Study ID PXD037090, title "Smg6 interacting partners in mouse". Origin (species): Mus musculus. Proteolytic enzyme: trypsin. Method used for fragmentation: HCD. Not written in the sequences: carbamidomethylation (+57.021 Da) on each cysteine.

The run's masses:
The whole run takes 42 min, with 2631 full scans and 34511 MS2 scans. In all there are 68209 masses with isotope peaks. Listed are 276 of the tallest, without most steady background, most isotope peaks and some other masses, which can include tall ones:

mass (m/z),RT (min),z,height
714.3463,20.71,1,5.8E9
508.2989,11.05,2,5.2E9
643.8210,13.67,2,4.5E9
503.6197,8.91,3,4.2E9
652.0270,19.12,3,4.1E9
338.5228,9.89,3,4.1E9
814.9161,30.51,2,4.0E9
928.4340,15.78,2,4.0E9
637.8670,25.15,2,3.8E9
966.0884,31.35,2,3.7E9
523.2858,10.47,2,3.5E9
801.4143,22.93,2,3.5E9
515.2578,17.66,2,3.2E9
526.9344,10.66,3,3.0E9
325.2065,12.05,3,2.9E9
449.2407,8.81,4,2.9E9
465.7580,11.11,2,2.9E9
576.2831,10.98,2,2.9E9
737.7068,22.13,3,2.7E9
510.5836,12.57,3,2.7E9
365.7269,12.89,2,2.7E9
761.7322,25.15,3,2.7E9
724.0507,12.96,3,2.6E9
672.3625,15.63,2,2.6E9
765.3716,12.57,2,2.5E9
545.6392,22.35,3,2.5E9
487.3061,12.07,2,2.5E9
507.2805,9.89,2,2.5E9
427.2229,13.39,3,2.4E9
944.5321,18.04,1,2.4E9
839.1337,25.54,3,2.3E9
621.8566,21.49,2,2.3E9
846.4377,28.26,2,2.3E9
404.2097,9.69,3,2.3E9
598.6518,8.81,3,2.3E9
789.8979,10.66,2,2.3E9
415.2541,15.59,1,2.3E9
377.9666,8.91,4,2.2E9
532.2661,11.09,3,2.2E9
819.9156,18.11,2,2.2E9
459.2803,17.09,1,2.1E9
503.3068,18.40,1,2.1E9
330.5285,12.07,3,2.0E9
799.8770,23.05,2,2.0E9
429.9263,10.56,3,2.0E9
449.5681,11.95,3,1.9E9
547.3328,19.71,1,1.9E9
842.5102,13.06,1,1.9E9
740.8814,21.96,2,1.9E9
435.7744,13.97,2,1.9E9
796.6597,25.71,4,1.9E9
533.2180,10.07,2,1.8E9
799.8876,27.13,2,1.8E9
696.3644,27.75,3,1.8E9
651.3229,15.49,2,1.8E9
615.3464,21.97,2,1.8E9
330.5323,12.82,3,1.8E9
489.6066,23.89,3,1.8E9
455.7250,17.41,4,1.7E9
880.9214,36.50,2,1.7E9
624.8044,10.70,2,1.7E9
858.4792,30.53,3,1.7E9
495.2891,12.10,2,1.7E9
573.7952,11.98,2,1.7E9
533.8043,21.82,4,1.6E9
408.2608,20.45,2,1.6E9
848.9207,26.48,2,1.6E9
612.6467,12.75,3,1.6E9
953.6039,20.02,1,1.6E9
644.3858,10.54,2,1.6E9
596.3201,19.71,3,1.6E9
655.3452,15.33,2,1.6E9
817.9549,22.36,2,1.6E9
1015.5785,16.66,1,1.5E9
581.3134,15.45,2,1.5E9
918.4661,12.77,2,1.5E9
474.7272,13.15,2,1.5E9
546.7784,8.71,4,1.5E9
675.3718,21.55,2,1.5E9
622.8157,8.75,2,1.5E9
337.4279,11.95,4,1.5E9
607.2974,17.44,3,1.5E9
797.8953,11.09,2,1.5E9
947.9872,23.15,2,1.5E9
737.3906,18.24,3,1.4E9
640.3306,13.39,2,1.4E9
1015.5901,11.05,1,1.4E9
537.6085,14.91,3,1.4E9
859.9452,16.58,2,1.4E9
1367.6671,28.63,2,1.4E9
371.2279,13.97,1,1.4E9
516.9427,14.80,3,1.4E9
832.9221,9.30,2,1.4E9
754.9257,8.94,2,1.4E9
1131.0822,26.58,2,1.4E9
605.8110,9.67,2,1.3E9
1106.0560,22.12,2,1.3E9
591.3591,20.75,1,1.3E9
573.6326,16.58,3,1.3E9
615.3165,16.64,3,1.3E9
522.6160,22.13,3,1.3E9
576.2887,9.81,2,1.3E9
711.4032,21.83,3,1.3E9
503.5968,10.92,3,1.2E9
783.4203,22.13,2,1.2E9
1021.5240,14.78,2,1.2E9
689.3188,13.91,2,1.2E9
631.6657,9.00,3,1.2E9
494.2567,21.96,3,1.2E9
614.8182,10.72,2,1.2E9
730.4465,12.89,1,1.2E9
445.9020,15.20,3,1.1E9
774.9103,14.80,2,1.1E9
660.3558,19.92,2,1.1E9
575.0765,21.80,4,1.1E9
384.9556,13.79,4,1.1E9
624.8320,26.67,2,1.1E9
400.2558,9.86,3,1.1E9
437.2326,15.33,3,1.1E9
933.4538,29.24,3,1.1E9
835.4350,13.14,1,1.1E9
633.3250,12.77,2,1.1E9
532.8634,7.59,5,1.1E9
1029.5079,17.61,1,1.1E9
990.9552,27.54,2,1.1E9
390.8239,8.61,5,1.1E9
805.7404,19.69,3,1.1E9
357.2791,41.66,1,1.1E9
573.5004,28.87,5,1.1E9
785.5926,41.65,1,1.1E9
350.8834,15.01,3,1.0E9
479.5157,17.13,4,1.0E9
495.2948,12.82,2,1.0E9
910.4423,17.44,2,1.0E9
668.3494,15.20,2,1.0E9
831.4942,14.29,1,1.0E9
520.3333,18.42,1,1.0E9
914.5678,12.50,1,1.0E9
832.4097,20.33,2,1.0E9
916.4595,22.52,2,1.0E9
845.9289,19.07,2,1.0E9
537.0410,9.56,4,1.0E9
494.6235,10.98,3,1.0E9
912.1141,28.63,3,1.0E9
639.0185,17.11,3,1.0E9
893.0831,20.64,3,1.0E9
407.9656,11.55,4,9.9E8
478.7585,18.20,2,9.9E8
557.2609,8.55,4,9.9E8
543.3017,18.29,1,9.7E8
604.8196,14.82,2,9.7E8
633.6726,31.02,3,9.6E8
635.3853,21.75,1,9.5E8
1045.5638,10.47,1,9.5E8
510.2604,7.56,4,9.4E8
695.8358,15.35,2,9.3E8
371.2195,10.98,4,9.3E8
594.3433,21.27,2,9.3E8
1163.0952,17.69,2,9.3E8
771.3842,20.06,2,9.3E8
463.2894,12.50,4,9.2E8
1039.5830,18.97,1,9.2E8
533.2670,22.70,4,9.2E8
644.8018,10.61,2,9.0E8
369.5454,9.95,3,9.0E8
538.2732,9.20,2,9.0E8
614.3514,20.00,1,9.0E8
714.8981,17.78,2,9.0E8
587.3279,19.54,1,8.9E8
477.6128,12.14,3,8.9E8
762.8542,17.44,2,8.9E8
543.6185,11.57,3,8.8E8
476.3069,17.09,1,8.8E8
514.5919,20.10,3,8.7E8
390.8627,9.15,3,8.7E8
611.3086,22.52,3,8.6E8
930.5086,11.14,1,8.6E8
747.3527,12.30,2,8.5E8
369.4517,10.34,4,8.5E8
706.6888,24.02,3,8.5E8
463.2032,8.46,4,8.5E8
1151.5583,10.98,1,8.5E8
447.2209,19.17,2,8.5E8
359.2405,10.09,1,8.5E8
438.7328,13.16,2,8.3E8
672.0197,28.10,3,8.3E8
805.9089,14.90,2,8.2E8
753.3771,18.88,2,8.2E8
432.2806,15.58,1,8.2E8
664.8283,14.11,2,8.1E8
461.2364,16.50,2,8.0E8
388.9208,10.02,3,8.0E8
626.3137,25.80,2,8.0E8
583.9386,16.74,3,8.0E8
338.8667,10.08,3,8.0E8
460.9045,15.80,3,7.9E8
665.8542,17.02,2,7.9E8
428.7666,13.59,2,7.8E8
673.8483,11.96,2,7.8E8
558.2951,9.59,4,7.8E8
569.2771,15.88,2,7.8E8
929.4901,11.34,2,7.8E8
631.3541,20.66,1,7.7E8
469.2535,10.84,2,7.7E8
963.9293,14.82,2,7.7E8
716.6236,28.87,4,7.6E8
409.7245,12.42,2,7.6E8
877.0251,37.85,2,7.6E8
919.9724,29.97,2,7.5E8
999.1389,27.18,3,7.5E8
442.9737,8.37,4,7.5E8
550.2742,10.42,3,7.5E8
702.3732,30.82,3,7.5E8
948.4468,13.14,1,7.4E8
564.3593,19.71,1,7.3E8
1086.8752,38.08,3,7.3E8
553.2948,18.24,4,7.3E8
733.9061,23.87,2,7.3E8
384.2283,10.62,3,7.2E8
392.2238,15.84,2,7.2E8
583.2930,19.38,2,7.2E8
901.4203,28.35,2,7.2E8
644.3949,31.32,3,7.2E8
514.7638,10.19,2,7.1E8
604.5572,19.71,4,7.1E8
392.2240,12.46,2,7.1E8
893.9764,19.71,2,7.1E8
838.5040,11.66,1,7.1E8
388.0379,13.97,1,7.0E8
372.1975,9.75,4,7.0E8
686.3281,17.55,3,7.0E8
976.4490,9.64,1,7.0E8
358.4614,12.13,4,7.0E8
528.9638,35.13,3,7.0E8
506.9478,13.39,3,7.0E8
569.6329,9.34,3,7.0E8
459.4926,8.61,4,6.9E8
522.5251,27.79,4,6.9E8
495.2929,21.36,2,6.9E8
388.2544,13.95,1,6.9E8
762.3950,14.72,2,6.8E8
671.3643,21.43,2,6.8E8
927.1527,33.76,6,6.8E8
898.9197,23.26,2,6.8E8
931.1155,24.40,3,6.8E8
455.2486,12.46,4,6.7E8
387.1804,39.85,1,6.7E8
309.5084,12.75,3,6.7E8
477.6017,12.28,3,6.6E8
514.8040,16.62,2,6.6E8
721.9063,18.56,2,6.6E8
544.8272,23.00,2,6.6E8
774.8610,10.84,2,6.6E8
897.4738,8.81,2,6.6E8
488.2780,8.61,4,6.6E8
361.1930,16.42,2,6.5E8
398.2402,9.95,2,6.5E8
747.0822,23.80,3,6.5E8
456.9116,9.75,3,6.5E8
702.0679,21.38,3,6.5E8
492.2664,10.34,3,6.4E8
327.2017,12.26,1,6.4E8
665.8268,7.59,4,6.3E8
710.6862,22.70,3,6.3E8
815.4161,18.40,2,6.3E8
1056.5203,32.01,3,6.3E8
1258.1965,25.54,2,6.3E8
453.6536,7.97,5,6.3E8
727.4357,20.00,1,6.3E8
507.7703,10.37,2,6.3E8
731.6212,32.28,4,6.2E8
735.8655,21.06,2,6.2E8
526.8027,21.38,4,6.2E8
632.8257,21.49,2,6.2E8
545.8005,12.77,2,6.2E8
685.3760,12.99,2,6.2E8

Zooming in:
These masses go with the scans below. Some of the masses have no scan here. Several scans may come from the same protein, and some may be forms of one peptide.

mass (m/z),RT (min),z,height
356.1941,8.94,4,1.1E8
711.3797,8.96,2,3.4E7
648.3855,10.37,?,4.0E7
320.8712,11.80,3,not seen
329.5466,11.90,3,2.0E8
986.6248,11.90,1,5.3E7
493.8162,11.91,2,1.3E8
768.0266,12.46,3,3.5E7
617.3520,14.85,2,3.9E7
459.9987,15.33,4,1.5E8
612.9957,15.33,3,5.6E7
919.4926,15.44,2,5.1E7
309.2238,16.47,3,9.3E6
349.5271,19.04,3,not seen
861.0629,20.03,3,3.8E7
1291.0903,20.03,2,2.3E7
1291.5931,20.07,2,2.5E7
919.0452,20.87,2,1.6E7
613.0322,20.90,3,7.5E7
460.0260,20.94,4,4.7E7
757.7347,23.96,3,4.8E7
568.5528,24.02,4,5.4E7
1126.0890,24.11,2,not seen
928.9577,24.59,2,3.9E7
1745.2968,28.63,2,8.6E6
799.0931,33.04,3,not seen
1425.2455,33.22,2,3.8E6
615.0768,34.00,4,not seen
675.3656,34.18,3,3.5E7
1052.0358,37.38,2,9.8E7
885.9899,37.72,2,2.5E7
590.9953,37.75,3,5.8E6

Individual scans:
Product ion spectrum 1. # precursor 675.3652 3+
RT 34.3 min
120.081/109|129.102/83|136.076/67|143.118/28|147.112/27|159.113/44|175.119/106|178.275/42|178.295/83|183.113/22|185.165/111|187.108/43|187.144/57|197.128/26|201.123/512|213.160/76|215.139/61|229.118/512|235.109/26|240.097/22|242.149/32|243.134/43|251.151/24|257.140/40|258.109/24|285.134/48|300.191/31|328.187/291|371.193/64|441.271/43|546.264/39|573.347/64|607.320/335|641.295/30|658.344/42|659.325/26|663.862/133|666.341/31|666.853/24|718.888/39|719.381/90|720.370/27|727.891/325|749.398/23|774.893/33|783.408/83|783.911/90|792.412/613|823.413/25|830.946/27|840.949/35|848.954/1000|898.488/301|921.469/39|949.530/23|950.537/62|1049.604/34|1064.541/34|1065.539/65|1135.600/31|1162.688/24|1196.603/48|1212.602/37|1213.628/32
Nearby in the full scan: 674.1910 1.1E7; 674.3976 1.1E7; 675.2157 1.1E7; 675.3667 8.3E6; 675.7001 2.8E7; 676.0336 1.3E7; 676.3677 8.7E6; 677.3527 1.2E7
Candidates, best first:
1. DLVLEQIPEIWDRLER - 0.99
Peak identities: y1 = 175.119; y4 = 573.347; y9 = 1213.628; y9^2 = 607.320; y10^2 = 663.862; y11^2 = 727.891; y12^2 = 792.412; y13^2 = 848.954; y14^2 = 898.488; b2 = 229.118; b3 = 328.187; b4 = 441.271; y9-17 = 1196.603; y11-18^2 = 718.888; y11-17^2 = 719.381; y12-18^2 = 783.408; a2 = 201.123; a3 = 300.191; internal LV-28 = 185.165; internal LV = 213.160; internal LE-28 = 215.139; internal EQ-18 = 240.097; internal QI = 242.149; internal LE = 243.134; internal EQ = 258.109; internal LEQ = 371.193; internal PEIWD = 641.295; y12-18^2 13C = 783.911

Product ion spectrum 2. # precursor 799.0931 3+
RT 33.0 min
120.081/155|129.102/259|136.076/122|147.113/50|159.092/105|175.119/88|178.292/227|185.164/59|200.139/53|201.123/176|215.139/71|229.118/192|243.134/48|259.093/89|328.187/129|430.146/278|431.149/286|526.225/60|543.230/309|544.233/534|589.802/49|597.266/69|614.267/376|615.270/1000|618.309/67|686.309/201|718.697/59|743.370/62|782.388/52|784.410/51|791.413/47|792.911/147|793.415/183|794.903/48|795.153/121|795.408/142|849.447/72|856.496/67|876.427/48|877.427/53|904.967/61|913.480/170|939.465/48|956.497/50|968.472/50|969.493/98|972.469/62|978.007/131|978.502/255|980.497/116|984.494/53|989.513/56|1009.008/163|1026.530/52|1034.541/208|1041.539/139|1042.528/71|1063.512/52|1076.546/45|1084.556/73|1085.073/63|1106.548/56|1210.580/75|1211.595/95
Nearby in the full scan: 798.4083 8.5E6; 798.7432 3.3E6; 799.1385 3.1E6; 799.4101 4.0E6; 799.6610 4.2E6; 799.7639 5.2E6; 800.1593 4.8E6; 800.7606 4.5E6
Relative to scan 1, this peptide measures about 371.18 Da heavier. The peaks in common include that scan's b2 and b3. Moved by the same mass, divided by the ion's charge: that scan's y9^2 to 792.911 (y12^2 here), y10^2 to 849.447 (y13^2 here), y11^2 to 913.480 (y14^2 here), y12^2 to 978.007 (y15^2 here), y13^2 to 1034.541 (y16^2 here).
Candidates, best first:
1. DLVLEQIPEIWDRLERENK - 0.90
Peak identities: y1 = 147.113; y12^2 = 792.911; y13^2 = 849.447; y14^2 = 913.480; y15^2 = 978.007; y16^2 = 1034.541; b2 = 229.118; b3 = 328.187; y1-18 = 129.102; y8-18 = 1041.539; y8-17 = 1042.528; y14-17^2 = 904.967; y15-17^2 = 969.493; a2 = 201.123; prec-17^3 = 793.415; imm W = 159.092; y15^2 13C = 978.502

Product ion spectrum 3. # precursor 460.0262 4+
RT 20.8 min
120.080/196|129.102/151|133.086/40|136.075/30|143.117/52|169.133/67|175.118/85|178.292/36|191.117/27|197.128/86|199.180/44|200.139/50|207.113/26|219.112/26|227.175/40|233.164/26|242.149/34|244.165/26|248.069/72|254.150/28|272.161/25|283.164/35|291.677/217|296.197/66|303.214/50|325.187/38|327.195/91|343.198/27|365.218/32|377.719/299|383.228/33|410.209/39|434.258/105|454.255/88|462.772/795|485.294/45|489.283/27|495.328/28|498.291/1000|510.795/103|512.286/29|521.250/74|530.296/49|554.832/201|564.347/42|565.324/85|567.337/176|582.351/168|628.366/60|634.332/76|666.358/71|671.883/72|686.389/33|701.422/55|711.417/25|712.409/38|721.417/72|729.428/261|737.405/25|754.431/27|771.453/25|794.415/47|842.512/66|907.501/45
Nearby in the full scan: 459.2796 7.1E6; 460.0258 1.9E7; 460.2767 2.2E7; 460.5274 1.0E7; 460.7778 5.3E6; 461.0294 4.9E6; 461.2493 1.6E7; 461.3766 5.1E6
Candidates, best first:
1. AKPVVSFIAGITAPPGRR - 0.99
Peak identities: y1 = 175.118; y4 = 485.294; y5^2 = 291.677; y6^2 = 327.195; y7 = 754.431; y7^2 = 377.719; y8^2 = 434.258; y9^2 = 462.772; y10^2 = 498.291; y11^2 = 554.832; y13^2 = 671.883; y14^2 = 721.417; b2 = 200.139; b5 = 495.328; b7 = 729.428; b7^2 = 365.218; b8 = 842.512; y5-17^2 = 283.164; y7-17 = 737.405; y9-17 = 907.501; y9-17^2 = 454.255; y10-18^2 = 489.283; b6-18 = 564.347; b7-18 = 711.417; b7-17 = 712.409; internal PV-28 = 169.133; internal PV = 197.128; internal IAG = 242.149; internal GIT-18 = 254.150; internal GIT = 272.161; internal PVV = 296.197; internal AGIT = 343.198; internal PVVS = 383.228; internal PVVSF = 530.296; imm F = 120.080

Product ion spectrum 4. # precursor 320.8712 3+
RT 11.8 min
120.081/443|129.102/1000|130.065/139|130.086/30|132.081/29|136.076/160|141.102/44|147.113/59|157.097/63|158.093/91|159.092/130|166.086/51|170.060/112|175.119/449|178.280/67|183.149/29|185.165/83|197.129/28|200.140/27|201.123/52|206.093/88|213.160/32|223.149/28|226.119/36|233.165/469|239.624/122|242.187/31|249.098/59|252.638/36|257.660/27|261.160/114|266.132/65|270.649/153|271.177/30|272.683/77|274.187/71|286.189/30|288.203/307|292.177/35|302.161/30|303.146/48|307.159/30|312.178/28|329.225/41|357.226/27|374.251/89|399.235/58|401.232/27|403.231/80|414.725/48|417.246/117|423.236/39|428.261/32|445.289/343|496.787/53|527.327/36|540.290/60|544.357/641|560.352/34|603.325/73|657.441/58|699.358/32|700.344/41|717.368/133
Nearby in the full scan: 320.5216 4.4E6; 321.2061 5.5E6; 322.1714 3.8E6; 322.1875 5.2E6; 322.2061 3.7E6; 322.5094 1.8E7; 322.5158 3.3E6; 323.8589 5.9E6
Candidates, best first:
1. GVFIVAAKR - 0.99
Peak identities: y1 = 175.119; y3 = 374.251; y4 = 445.289; y4^2 = 223.149; y5 = 544.357; y5^2 = 272.683; y6 = 657.441; y6^2 = 329.225; b2 = 157.097; b4 = 417.246; y1-17 = 158.093; y2-17 = 286.189; y3-17 = 357.226; y4-17 = 428.261; y5-17 = 527.327; b4-18 = 399.235; a2 = 129.102; internal IV-28 = 185.165; internal AK = 200.140; internal IV = 213.160; internal FI-28 = 233.165; internal FI = 261.160; internal AAK = 271.177; imm F = 120.081

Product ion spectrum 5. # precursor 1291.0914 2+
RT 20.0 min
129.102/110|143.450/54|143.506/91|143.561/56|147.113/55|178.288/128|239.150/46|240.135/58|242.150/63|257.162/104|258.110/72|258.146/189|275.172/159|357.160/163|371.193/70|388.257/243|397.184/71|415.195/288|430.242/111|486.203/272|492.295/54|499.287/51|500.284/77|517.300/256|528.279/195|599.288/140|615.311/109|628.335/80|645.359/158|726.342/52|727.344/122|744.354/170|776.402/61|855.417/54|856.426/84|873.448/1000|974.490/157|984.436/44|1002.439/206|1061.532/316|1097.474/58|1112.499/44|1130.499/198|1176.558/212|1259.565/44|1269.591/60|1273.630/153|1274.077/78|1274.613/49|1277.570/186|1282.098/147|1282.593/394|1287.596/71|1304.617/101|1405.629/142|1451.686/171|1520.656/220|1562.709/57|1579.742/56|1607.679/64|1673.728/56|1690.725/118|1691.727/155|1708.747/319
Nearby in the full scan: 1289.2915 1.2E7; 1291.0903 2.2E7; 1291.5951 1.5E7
Candidates, best first:
1. KGGGDLSEEEQFQDSTPMQELQK - 0.99
Peak identities: y1 = 147.113; y2 = 275.172; y3 = 388.257; y4 = 517.300; y5 = 645.359; y6 = 776.402; y7 = 873.448; y8 = 974.490; y9 = 1061.532; y10 = 1176.558; y11 = 1304.617; y12 = 1451.686; y12^2 = 726.342; y13 = 1579.742; b5 = 415.195; b6 = 528.279; b7 = 615.311; b8 = 744.354; b10 = 1002.439; b11 = 1130.499; b12 = 1277.570; b13 = 1405.629; b14 = 1520.656; b15 = 1607.679; b16 = 1708.747; b20^2 = 1097.474; y1-18 = 129.102; y2-18 = 257.162; y2-17 = 258.146; y4-18 = 499.287; y5-17 = 628.335; y7-17 = 856.426; y11-17 = 1287.596; y13-17 = 1562.709; b5-18 = 397.184; b10-18 = 984.436; b11-18 = 1112.499; b12-18 = 1259.565; b16-18 = 1690.725; a6 = 500.284; prec-18^2 = 1282.098; prec-17^2 = 1282.593; internal LQ = 242.150; internal EQ = 258.110; internal PMQ = 357.160; internal QEL = 371.193; internal PMQE = 486.203; internal PMQEL = 599.288; internal PMQELQ = 727.344; b16-18 13C = 1691.727

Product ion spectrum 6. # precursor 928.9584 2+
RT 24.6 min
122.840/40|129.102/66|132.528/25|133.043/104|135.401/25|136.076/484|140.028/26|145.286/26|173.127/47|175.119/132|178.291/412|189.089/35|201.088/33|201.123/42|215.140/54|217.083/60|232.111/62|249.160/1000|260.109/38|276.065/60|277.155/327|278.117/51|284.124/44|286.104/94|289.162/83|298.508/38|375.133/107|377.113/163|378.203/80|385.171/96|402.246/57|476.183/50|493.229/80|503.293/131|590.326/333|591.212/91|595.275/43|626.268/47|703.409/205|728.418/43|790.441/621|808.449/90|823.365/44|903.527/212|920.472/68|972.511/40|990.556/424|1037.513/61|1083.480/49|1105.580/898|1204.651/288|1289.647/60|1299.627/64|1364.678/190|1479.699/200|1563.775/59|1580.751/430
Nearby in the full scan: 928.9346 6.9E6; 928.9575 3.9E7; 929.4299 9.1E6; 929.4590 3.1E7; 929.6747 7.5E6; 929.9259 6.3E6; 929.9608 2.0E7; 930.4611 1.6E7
Candidates, best first:
1. YITDCVDSLSLSTLNR - 0.99
Peak identities: y1 = 175.119; y2 = 289.162; y3 = 402.246; y4 = 503.293; y5 = 590.326; y6 = 703.409; y7 = 790.441; y8 = 903.527; y9 = 990.556; y10 = 1105.580; y11 = 1204.651; y12 = 1364.678; y13 = 1479.699; y14 = 1580.751; b2 = 277.155; b3 = 378.203; b4 = 493.229; a2 = 249.160; internal SL-28 = 173.127; internal ST = 189.089; internal SL = 201.123; internal IT = 215.140; internal TD = 217.083; internal CV-28 = 232.111; internal CV = 260.109; internal DC = 276.065; internal DCV = 375.133; internal TDC = 377.113; internal TDCV = 476.183; imm C(cam) = 133.043; imm Y = 136.076

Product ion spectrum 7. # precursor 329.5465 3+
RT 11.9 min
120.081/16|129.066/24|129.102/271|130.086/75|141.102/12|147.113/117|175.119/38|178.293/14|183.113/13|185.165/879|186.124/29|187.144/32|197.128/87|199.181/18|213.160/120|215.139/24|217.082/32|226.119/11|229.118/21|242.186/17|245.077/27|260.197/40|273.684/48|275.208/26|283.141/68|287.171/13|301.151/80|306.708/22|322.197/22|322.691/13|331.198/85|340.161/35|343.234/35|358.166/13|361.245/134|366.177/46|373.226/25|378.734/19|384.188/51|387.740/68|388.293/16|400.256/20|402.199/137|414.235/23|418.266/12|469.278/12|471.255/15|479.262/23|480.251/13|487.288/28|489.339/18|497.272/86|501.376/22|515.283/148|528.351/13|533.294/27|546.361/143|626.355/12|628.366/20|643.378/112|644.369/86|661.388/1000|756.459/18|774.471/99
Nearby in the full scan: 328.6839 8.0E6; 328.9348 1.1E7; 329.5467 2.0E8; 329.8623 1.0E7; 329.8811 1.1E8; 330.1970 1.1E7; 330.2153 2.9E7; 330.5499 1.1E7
Candidates, best first:
1. LKDELLKK - 0.90
Peak identities: y1 = 147.113; y2 = 275.208; y3 = 388.293; y4 = 501.376; y6^2 = 373.226; b2 = 242.186; y1-18 = 129.102; y1-17 = 130.086; y5-18^2 = 306.708

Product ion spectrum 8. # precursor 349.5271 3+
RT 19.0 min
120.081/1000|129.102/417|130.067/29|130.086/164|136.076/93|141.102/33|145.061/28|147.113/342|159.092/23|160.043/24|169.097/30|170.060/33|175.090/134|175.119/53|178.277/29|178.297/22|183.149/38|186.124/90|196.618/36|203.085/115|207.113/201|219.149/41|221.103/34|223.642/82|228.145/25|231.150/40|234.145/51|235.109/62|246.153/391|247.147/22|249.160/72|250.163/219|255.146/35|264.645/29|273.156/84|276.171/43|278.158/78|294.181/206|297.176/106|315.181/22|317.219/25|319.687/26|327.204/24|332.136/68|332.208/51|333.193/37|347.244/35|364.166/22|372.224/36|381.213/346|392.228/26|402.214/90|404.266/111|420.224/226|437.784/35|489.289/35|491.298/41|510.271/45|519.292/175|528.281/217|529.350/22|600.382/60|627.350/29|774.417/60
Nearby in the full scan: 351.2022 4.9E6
Candidates, best first:
1. SGKFVFSFK - 0.99
Peak identities: y1 = 147.113; y2 = 294.181; y3 = 381.213; y4 = 528.281; y4^2 = 264.645; y5 = 627.350; y6 = 774.417; b2 = 145.061; b3 = 273.156; b4 = 420.224; b5 = 519.292; y1-18 = 129.102; y1-17 = 130.086; y2-18 = 276.171; y4-18 = 510.271; b3-18 = 255.146; b4-18 = 402.214; a4 = 392.228; a5 = 491.298; internal GK = 186.124; internal FS-28 = 207.113; internal FS = 235.109; internal GKF = 333.193; imm F = 120.081

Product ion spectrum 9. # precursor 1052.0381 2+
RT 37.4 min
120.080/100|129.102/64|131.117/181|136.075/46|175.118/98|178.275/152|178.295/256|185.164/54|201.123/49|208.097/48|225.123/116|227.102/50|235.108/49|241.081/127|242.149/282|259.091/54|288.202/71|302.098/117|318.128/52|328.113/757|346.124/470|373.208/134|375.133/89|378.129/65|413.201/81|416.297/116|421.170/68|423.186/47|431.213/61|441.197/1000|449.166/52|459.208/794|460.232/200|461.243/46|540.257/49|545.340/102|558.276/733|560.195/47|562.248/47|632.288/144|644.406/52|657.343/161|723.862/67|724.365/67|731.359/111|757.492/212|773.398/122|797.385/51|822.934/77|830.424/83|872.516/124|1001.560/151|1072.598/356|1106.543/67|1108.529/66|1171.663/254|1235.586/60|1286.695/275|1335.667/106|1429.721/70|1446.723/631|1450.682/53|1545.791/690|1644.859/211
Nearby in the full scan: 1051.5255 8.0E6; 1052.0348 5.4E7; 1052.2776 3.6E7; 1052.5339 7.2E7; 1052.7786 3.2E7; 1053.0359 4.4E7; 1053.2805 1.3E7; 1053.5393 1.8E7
Candidates, best first:
1. [Acetyl]-SESLVVCDVAEDLVEKLR - 0.99
Peak identities: y1 = 175.118; y2 = 288.202; y3 = 416.297; y4 = 545.340; y5 = 644.406; y6 = 757.492; y7 = 872.516; y8 = 1001.560; y9 = 1072.598; y10 = 1171.663; y11 = 1286.695; y12 = 1446.723; y12^2 = 723.862; y13 = 1545.791; y13^2 = 773.398; y14 = 1644.859; y14^2 = 822.934; b2 = 259.091; b3 = 346.124; b4 = 459.208; b5 = 558.276; b6 = 657.343; b2-18 = 241.081; b3-18 = 328.113; b4-18 = 441.197; a3 = 318.128; a4 = 431.213; internal SL = 201.123; internal VCD = 375.133; y12^2 13C = 724.365

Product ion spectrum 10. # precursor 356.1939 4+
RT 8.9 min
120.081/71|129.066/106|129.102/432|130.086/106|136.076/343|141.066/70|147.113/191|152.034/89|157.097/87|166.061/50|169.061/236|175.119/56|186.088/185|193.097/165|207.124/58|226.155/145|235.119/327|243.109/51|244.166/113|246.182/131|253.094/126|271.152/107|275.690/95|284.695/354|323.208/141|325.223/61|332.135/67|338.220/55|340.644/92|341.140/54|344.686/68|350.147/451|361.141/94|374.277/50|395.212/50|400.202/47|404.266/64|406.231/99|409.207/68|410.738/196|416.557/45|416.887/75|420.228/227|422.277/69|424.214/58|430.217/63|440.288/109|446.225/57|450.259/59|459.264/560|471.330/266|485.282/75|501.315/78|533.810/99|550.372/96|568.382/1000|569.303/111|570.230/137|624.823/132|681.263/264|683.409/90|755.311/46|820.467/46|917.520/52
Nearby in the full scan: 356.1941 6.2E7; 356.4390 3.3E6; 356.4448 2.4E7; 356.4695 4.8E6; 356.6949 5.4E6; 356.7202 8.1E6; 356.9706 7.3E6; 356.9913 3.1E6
Candidates, best first:
1. VGQGYPHDPPKVK - 0.99
Peak identities: y1 = 147.113; y2 = 246.182; y3 = 374.277; y4 = 471.330; y5 = 568.382; y5^2 = 284.695; y6 = 683.409; y7 = 820.467; y7^2 = 410.738; y8 = 917.520; y8^2 = 459.264; y10^2 = 569.303; b2 = 157.097; y1-17 = 130.086; y8-18^2 = 450.259; y11-17^2 = 624.823; a2 = 129.102; internal GQ = 186.088; internal PH-28 = 207.124; internal PK = 226.155; internal PH = 235.119; internal GQG = 243.109; internal HD = 253.094; internal PPK = 323.208; internal PKV = 325.223; internal PHD = 350.147; internal PPKV = 422.277; imm Y = 136.076

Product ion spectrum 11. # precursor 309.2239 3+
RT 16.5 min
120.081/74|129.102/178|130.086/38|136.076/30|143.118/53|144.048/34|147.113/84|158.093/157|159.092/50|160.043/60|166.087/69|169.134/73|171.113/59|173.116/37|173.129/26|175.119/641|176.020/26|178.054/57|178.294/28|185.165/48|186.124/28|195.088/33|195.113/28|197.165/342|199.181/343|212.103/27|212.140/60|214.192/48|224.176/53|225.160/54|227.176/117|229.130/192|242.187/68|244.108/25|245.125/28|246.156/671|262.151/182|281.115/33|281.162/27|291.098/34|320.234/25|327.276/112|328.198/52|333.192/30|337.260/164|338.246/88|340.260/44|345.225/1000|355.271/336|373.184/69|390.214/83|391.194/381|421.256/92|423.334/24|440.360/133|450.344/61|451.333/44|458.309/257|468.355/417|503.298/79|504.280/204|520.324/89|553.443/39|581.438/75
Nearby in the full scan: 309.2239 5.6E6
Candidates, best first:
1. KLILLVAR - 0.99
Peak identities: y1 = 175.119; y2 = 246.156; y3 = 345.225; y3^2 = 173.116; y4 = 458.309; b2 = 242.187; b3 = 355.271; b4 = 468.355; b5 = 581.438; y1-17 = 158.093; y2-17 = 229.130; y3-17 = 328.198; b2-18 = 224.176; b2-17 = 225.160; b3-18 = 337.260; b3-17 = 338.246; b3-18^2 = 169.134; b4-18 = 450.344; b4-17 = 451.333; a2 = 214.192; a3 = 327.276; a4 = 440.360; a5 = 553.443; internal VA-28 = 143.118; internal VA = 171.113; internal LI-28 = 199.181; internal LI = 227.176; internal LIL = 340.260

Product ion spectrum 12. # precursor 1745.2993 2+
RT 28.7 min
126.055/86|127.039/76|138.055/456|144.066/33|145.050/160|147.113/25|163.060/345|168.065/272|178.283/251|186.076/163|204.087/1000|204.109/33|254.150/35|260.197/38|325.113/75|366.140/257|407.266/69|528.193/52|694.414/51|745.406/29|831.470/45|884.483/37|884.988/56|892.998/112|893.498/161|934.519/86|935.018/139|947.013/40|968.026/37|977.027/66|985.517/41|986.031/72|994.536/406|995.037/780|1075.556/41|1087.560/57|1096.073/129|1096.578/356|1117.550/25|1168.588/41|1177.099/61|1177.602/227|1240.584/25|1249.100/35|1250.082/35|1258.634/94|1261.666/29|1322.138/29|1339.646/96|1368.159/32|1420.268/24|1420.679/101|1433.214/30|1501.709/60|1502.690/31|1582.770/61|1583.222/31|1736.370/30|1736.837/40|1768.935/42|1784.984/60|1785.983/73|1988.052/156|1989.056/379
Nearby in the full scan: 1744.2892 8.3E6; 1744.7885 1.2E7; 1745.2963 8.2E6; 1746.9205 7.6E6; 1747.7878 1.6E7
Candidates, best first: no confident match

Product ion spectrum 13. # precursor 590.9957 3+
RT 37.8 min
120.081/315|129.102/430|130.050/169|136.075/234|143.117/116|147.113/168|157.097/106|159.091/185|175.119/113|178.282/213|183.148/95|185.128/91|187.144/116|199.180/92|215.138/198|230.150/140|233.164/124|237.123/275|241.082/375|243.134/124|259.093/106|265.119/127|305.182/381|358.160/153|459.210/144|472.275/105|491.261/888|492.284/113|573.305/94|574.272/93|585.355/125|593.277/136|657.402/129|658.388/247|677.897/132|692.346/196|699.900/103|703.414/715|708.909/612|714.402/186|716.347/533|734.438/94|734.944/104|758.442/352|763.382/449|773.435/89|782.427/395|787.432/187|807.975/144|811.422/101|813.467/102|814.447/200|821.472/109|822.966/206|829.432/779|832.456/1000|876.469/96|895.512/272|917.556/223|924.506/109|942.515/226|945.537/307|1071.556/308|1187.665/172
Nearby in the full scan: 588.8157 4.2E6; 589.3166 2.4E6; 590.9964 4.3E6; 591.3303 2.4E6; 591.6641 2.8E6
Candidates, best first:
1. IPTLVEELIAVEMWK - 0.98
Peak identities: y1 = 147.113; y4 = 593.277; y5 = 692.346; y6 = 763.382; y7 = 876.469; b7 = 782.427; b8 = 895.512; y1-18 = 129.102; a2 = 183.148; imm W = 159.091

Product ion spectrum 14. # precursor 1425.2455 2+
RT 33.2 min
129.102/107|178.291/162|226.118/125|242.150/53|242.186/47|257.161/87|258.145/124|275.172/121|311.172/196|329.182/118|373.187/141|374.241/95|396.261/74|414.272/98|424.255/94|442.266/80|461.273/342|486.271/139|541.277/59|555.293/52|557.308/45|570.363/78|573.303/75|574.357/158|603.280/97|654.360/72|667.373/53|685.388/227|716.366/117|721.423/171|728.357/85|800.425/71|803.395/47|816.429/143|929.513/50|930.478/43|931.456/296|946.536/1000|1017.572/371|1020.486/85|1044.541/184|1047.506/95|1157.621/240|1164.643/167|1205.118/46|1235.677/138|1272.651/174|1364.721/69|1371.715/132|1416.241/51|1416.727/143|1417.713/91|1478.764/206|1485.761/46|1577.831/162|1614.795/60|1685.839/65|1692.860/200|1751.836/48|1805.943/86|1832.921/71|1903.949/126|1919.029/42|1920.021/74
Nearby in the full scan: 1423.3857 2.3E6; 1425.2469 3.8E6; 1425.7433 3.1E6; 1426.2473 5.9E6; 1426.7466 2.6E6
Candidates, best first:
1. AGLSLKDMDLIDVNEAFAPQFLSVQK - 0.99
Peak identities: y2 = 275.172; y3 = 374.241; y4 = 461.273; y5 = 574.357; y6 = 721.423; y8 = 946.536; y9 = 1017.572; y10 = 1164.643; y11 = 1235.677; y12 = 1364.721; y13 = 1478.764; y14 = 1577.831; y15 = 1692.860; y16 = 1805.943; y17 = 1919.029; b3 = 242.150; b4 = 329.182; b5 = 442.266; b6 = 570.363; b7 = 685.388; b8 = 816.429; b9 = 931.456; b10 = 1044.541; b11 = 1157.621; b12 = 1272.651; b13 = 1371.715; b14 = 1485.761; b15 = 1614.795; b16 = 1685.839; b17 = 1832.921; b18 = 1903.949; y1-18 = 129.102; y2-18 = 257.161; y2-17 = 258.145; y8-17 = 929.513; b4-18 = 311.172; b5-18 = 424.255; b7-18 = 667.373; a5 = 414.272; prec-18^2 = 1416.241; prec-17^2 = 1416.727; internal PQ = 226.118; internal LK = 242.186; internal PQF = 373.187; internal PQFL = 486.271; internal PQFLS = 573.303; y17 13C = 1920.021

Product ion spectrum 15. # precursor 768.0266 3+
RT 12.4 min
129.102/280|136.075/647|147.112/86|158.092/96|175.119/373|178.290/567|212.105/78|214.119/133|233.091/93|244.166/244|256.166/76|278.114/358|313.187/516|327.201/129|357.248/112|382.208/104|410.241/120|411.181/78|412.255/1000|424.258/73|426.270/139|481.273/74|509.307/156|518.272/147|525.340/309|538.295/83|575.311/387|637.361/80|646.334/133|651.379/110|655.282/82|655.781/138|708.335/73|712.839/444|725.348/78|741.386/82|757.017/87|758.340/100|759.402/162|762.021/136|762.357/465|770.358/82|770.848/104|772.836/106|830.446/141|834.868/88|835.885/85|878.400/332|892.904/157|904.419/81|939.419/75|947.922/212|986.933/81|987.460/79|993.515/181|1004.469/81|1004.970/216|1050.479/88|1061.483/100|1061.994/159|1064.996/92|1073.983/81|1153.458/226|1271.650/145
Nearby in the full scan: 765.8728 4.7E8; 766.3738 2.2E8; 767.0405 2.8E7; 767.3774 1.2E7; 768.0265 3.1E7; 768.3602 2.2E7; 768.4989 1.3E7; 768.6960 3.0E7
Candidates, best first:
1. YNISREDCDRYALQSQQR - 0.99
Peak identities: y1 = 175.119; y4 = 518.272; y5 = 646.334; y6 = 759.402; y7 = 830.446; y8 = 993.515; y9^2 = 575.311; y11^2 = 712.839; y12^2 = 770.358; y13^2 = 834.868; b2 = 278.114; b7 = 878.400; b9 = 1153.458; b10^2 = 655.282; b14^2 = 892.904; y1-17 = 158.092; y14-17^2 = 904.419; y15-17^2 = 947.922; y16-17^2 = 1004.469; y17-17^2 = 1061.483; prec-18^3 = 762.021; prec-17^3 = 762.357; internal ALQ = 313.187; imm Y = 136.075; y17-17^2 13C = 1061.994

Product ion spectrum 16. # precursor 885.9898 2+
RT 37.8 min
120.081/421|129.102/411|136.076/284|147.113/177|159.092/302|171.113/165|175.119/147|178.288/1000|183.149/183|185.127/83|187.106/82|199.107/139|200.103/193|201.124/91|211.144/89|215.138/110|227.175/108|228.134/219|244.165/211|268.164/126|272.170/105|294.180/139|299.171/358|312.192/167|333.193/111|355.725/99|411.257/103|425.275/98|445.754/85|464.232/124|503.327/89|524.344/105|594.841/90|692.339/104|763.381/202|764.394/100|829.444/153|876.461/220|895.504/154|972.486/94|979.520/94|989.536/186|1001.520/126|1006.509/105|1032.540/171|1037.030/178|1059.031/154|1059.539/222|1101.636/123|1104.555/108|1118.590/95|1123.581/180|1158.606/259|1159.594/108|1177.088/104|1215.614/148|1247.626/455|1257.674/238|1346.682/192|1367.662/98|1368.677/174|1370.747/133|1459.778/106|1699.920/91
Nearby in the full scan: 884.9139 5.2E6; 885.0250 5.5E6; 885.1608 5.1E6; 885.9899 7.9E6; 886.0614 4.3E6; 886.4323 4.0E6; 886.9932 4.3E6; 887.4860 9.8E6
Same neutral mass as scan 13, in a different charge state and at about the same time. The peaks in common include that scan's b8, y1, y5, y6 and y7.
Candidates, best first:
1. IPTLVEELIAVEMWK - 0.99
Peak identities: y1 = 147.113; y2 = 333.193; y3 = 464.232; y5 = 692.339; y6 = 763.381; y7 = 876.461; y8 = 989.536; y9 = 1118.590; y10 = 1247.626; y11 = 1346.682; y12 = 1459.778; y14^2 = 829.444; b2 = 211.144; b3 = 312.192; b4 = 425.275; b5 = 524.344; b8 = 895.504; y1-18 = 129.102; b3-18 = 294.180; a2 = 183.149; internal PTLV = 411.257; imm W = 159.092

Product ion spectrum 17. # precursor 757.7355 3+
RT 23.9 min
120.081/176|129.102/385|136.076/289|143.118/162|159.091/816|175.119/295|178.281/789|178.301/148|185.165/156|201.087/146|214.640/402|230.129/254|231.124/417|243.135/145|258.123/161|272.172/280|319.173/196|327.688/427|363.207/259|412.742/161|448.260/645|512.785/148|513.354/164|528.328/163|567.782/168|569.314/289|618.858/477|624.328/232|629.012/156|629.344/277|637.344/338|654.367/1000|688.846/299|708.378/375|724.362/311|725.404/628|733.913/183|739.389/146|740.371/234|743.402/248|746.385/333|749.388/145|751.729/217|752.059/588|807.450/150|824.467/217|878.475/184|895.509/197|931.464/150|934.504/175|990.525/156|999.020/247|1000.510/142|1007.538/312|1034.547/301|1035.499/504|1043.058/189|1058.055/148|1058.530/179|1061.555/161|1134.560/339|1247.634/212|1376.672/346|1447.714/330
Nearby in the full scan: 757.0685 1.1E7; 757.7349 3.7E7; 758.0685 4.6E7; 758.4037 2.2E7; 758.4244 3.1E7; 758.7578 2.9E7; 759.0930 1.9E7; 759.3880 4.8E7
Candidates, best first:
1. WAETYRLDVLEAVAPERPR - 0.99
Peak identities: y1 = 175.119; y2 = 272.172; y3^2 = 214.640; y5 = 654.367; y5^2 = 327.688; y6 = 725.404; y6^2 = 363.207; y7 = 824.467; y7^2 = 412.742; y8 = 895.509; y8^2 = 448.260; y9^2 = 512.785; y10^2 = 569.314; y11^2 = 618.858; y16^3 = 629.012; y17^2 = 1007.538; y18^2 = 1043.058; b2 = 258.123; b8 = 1035.499; b9 = 1134.560; b9^2 = 567.782; b10 = 1247.634; b10^2 = 624.328; b11 = 1376.672; b11^2 = 688.846; b12 = 1447.714; b12^2 = 724.362; b17^2 = 1000.510; y5-17 = 637.344; y5-17^2 = 319.173; y6-17 = 708.378; y7-17 = 807.450; y8-17 = 878.475; y16-17^2 = 934.504; y17-17^2 = 999.020; y18-17^2 = 1034.547; a2 = 230.129; prec-18^3 = 751.729; prec-17^3 = 752.059; internal AE = 201.087; internal LE = 243.135; imm Y = 136.076; imm W = 159.091; y16^3 13C = 629.344

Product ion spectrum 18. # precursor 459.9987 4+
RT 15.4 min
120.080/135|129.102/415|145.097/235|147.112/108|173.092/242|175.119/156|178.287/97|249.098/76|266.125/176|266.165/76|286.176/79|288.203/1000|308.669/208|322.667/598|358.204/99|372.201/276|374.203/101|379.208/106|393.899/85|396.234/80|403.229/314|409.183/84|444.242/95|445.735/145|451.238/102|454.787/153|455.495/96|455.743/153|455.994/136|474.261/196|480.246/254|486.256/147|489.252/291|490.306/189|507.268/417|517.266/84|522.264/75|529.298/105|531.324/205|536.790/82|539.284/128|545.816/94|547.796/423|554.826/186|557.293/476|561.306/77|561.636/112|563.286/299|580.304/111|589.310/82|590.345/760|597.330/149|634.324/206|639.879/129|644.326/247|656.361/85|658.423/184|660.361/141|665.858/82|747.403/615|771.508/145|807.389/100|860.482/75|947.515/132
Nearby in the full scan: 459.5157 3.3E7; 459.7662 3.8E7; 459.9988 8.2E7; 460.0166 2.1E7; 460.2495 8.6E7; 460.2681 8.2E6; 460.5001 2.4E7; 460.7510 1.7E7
Candidates, best first:
1. HQLQHVFSLSEKDLR - 0.99
Peak identities: y1 = 175.119; y2 = 288.203; y3 = 403.229; y4 = 531.324; y4^2 = 266.165; y5 = 660.361; y6 = 747.403; y6^2 = 374.203; y7 = 860.482; y8 = 947.515; y8^2 = 474.261; y9^2 = 547.796; y10^2 = 597.330; y11^2 = 665.858; y11^3 = 444.242; b2 = 266.125; b3 = 379.208; b4 = 507.268; b5 = 644.326; b5^2 = 322.667; b6^2 = 372.201; b7^2 = 445.735; b8^2 = 489.252; b10^2 = 589.310; b13^3 = 517.266; y9-17^2 = 539.284; b2-17 = 249.098; b8-18^2 = 480.246; b9-18^2 = 536.790; b10-18^2 = 580.304; prec-18^4 = 455.495; prec-17^4 = 455.743; imm F = 120.080; prec-17^4 13C = 455.994
Looks chimeric with: KLDEAVAEAHLGKLNVK, charge 4, m/z 459.52; its peaks: y1 = 147.112; b4 = 486.256; b5 = 557.293; b6 = 656.361; y6 = 658.423; y7 = 771.508

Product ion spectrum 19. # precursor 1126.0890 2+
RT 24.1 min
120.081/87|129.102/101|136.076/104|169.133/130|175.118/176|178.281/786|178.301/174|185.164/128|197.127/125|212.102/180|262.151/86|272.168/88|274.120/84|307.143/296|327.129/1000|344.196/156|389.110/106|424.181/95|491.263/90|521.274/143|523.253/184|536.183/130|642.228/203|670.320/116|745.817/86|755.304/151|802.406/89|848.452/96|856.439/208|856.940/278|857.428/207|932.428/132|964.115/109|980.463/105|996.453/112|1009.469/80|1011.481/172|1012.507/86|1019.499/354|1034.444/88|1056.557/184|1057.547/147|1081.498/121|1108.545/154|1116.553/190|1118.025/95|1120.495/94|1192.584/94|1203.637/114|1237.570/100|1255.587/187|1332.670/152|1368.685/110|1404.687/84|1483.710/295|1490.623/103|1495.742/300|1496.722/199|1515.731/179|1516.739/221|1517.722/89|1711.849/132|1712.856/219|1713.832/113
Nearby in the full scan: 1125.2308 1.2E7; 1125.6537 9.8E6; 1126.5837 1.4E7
Candidates, best first:
1. VLPNDPVFLEPHEELTLCK via the M+1 peak - 0.85
Peak identities: y2 = 307.143; y4 = 521.274; y10 = 1255.587; y11 = 1368.685; y12 = 1515.731; y14 = 1711.849; y14^2 = 856.439; y17^2 = 1019.499; y1-18 = 129.102; y8-18 = 1011.481; y9-18 = 1108.545; y10-18 = 1237.570; b11-18 = 1203.637; b15-17 = 1712.856; b15-17^2 = 856.940; a2 = 185.164; prec-18^2 = 1116.553; internal PND = 327.129; internal PVF = 344.196; internal PNDP = 424.181; internal PNDPV = 523.253; internal PNDPVF = 670.320; imm F = 120.081; y12 13C = 1516.739

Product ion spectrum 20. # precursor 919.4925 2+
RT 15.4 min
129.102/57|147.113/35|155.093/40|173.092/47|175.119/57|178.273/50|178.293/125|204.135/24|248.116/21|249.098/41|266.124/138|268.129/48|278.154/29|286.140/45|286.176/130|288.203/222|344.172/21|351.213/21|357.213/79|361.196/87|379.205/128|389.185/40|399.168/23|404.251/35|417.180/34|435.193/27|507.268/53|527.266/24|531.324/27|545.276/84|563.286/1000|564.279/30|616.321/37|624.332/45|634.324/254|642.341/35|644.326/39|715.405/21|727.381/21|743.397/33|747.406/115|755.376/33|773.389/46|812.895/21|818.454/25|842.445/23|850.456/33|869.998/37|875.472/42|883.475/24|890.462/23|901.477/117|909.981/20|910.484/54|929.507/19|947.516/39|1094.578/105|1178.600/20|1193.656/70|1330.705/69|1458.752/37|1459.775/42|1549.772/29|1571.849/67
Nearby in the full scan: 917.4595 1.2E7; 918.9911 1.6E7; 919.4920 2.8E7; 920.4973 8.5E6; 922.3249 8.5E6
Candidates, best first:
1. HQLQHVFSLSEKDLR via the M+1 peak - 0.99
Peak identities: y1 = 175.119; y2 = 288.203; y4 = 531.324; y6 = 747.406; y8 = 947.516; y9 = 1094.578; y10 = 1193.656; y11 = 1330.705; y12 = 1458.752; y13 = 1571.849; y14^2 = 850.456; b2 = 266.124; b3 = 379.205; b4 = 507.268; b5 = 644.326; b6 = 743.397; b7 = 890.462; b13 = 1549.772; y8-18 = 929.507; b2-18 = 248.116; b2-17 = 249.098; b3-18 = 361.196; a3 = 351.213; prec-18^2 = 909.981; prec-17^2 = 910.484; internal KDL = 357.213

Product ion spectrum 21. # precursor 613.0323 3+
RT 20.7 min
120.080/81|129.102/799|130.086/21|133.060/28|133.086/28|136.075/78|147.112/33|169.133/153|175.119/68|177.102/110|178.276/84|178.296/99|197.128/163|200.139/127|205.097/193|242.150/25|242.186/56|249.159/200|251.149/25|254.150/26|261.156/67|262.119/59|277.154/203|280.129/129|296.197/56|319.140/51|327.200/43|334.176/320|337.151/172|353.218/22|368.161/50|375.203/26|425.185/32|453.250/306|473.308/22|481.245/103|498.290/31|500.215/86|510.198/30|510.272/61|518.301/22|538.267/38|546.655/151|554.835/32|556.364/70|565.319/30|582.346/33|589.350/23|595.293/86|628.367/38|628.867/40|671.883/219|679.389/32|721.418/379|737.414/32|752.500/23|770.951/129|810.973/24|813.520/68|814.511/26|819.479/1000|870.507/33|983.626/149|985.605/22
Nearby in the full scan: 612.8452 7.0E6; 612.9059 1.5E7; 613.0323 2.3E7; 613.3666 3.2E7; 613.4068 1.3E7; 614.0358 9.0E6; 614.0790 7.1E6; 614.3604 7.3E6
Same neutral mass as scan 3, at another charge and at about the same time. Shared peaks include that scan's b2, y1, y10^2, y11^2, y13^2 and y14^2.
Candidates, best first:
1. AKPVVSFIAGITAPPGRR - 0.99
Peak identities: y1 = 175.119; y5 = 582.346; y10^2 = 498.290; y11^2 = 554.835; y13^2 = 671.883; y14^2 = 721.418; y15^2 = 770.951; y16^2 = 819.479; y16^3 = 546.655; y17^3 = 589.350; b2 = 200.139; b13^2 = 628.367; y5-17 = 565.319; y16-17^2 = 810.973; internal IAG = 242.150; internal PVV = 296.197; internal VSF = 334.176; imm F = 120.080; b13^2 13C = 628.867

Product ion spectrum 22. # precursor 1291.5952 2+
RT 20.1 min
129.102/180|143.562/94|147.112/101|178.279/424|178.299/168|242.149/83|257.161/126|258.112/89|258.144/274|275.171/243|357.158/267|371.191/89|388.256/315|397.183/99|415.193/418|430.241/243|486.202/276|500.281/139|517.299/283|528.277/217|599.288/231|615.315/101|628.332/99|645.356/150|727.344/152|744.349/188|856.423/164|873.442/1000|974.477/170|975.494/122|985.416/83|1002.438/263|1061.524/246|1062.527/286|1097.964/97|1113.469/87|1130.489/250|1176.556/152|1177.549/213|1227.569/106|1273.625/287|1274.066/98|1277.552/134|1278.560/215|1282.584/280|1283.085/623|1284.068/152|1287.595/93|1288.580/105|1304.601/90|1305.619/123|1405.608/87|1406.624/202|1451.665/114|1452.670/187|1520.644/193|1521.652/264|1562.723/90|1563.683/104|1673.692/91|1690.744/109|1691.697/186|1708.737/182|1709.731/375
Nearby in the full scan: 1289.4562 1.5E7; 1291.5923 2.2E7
Candidates, best first:
1. KGGGDLSEEEQFQDSTPMQELQK via the M+1 peak - 0.99
Peak identities: y1 = 147.112; y2 = 275.171; y3 = 388.256; y4 = 517.299; y5 = 645.356; y7 = 873.442; y9 = 1061.524; y10 = 1176.556; y11 = 1304.601; y12 = 1451.665; b5 = 415.193; b6 = 528.277; b7 = 615.315; b8 = 744.349; b10 = 1002.438; b11 = 1130.489; b12 = 1277.552; b13 = 1405.608; b14 = 1520.644; b16 = 1708.737; y1-18 = 129.102; y2-18 = 257.161; y2-17 = 258.144; y5-17 = 628.332; y7-17 = 856.423; y11-17 = 1287.595; y13-17 = 1562.723; b5-18 = 397.183; b10-17 = 985.416; b11-17 = 1113.469; b16-18 = 1690.744; b16-17 = 1691.697; a6 = 500.281; prec-17^2 = 1282.584; internal LQ = 242.149; internal PMQ = 357.158; internal QEL = 371.191; internal PMQE = 486.202; internal PMQEL = 599.288; internal PMQELQ = 727.344; y9 13C = 1062.527; y10 13C = 1177.549; b12 13C = 1278.560; prec-17^2 13C = 1283.085; y12 13C = 1452.670; b14 13C = 1521.652; b16 13C = 1709.731

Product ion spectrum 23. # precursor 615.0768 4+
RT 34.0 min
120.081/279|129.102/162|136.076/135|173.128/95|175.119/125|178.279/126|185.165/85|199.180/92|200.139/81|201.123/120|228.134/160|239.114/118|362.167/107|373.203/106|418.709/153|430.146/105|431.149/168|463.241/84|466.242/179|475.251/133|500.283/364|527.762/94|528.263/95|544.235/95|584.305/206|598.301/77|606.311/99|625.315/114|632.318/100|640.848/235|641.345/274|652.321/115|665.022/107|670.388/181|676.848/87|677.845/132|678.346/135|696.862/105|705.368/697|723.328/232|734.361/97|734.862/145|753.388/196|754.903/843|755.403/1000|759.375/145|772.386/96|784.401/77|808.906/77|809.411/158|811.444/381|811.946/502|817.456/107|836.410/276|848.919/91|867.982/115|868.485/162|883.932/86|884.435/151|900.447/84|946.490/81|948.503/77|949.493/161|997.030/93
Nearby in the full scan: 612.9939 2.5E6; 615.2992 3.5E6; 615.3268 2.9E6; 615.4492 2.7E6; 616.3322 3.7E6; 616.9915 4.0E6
Candidates, best first:
1. THNLPCLLVELLEHSPWSRR - 0.99
Peak identities: y1 = 175.119; y7^2 = 463.241; y8^2 = 527.762; y9^2 = 584.305; y10^2 = 640.848; y11^2 = 705.368; y12^2 = 754.903; y13^2 = 811.444; y14^2 = 867.982; b2 = 239.114; b4 = 466.242; b6 = 723.328; b6^2 = 362.167; b7 = 836.410; b7^2 = 418.709; b8 = 949.493; b8^2 = 475.251; y11-17^2 = 696.862; y8^2 13C = 528.263; y10^2 13C = 641.345; y12^2 13C = 755.403; y13^2 13C = 811.946; y14^2 13C = 868.485

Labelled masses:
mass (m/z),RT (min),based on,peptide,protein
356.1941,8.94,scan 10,VGQGYPHDPPKVK,Ube2m
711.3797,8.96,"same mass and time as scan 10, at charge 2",VGQGYPHDPPKVK,Ube2m
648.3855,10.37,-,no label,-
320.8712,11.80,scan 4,GVFIVAAKR,Acaa2
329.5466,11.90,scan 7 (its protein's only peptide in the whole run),LKDELLKK,Klra16 (rests on one peptide)
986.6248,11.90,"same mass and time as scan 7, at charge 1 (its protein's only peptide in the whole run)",LKDELLKK,Klra16 (rests on one peptide)
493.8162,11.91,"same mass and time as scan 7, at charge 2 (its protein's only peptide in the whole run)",LKDELLKK,Klra16 (rests on one peptide)
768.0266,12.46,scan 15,YNISREDCDRYALQSQQR,Acaa2
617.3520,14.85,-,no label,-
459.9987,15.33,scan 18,HQLQHVFSLSEKDLR,Zmynd10
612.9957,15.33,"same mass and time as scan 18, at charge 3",HQLQHVFSLSEKDLR,Zmynd10
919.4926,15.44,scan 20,HQLQHVFSLSEKDLR via the M+1 peak,Zmynd10
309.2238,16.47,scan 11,KLILLVAR,Zmynd10
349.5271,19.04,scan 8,SGKFVFSFK,Ube2m
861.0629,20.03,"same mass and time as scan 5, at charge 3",KGGGDLSEEEQFQDSTPMQELQK,Zmynd10
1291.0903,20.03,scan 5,KGGGDLSEEEQFQDSTPMQELQK,Zmynd10
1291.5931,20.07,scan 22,KGGGDLSEEEQFQDSTPMQELQK via the M+1 peak,Zmynd10
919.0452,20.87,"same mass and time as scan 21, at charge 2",AKPVVSFIAGITAPPGRR,Suclg1
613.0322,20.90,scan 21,AKPVVSFIAGITAPPGRR,Suclg1
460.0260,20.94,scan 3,AKPVVSFIAGITAPPGRR,Suclg1
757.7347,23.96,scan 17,WAETYRLDVLEAVAPERPR,Zmynd10
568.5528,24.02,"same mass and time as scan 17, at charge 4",WAETYRLDVLEAVAPERPR,Zmynd10
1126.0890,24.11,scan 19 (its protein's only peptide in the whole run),VLPNDPVFLEPHEELTLCK via the M+1 peak,Ccnh (rests on one peptide)
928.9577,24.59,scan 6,YITDCVDSLSLSTLNR,Zmynd10
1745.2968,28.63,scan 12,no label,-
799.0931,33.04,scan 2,DLVLEQIPEIWDRLERENK,Zmynd10
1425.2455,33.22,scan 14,AGLSLKDMDLIDVNEAFAPQFLSVQK,Acaa2
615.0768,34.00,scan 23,THNLPCLLVELLEHSPWSRR,Zmynd10
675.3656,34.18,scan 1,DLVLEQIPEIWDRLER,Zmynd10
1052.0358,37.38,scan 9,[Acetyl]-SESLVVCDVAEDLVEKLR,Gmfb
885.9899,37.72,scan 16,IPTLVEELIAVEMWK,Zmynd10
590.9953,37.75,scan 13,IPTLVEELIAVEMWK,Zmynd10

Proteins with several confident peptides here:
- Scans 1, 2, 5, 6, 11, 13, 16, 17, 18, 20, 22 and 23: 9 peptides of Zinc finger MYND domain-containing protein 10 (Zmynd10, Q99ML0). These scans cover residues 68-82, 144-174, 193-208, 212-231, 328-346, 355-369 and 375-393 of its 440 residues.
- Scans 4, 14 and 15: 3 peptides of 3-ketoacyl-CoA thiolase, mitochondrial (Acaa2, Q8BWT1). These scans cover residues 6-14, 172-189 and 307-332 of its 397 residues.
- Scans 8 and 10: 2 peptides of NEDD8-conjugating enzyme Ubc12 (Ube2m, P61082). These scans cover residues 73-94 of its 183 residues.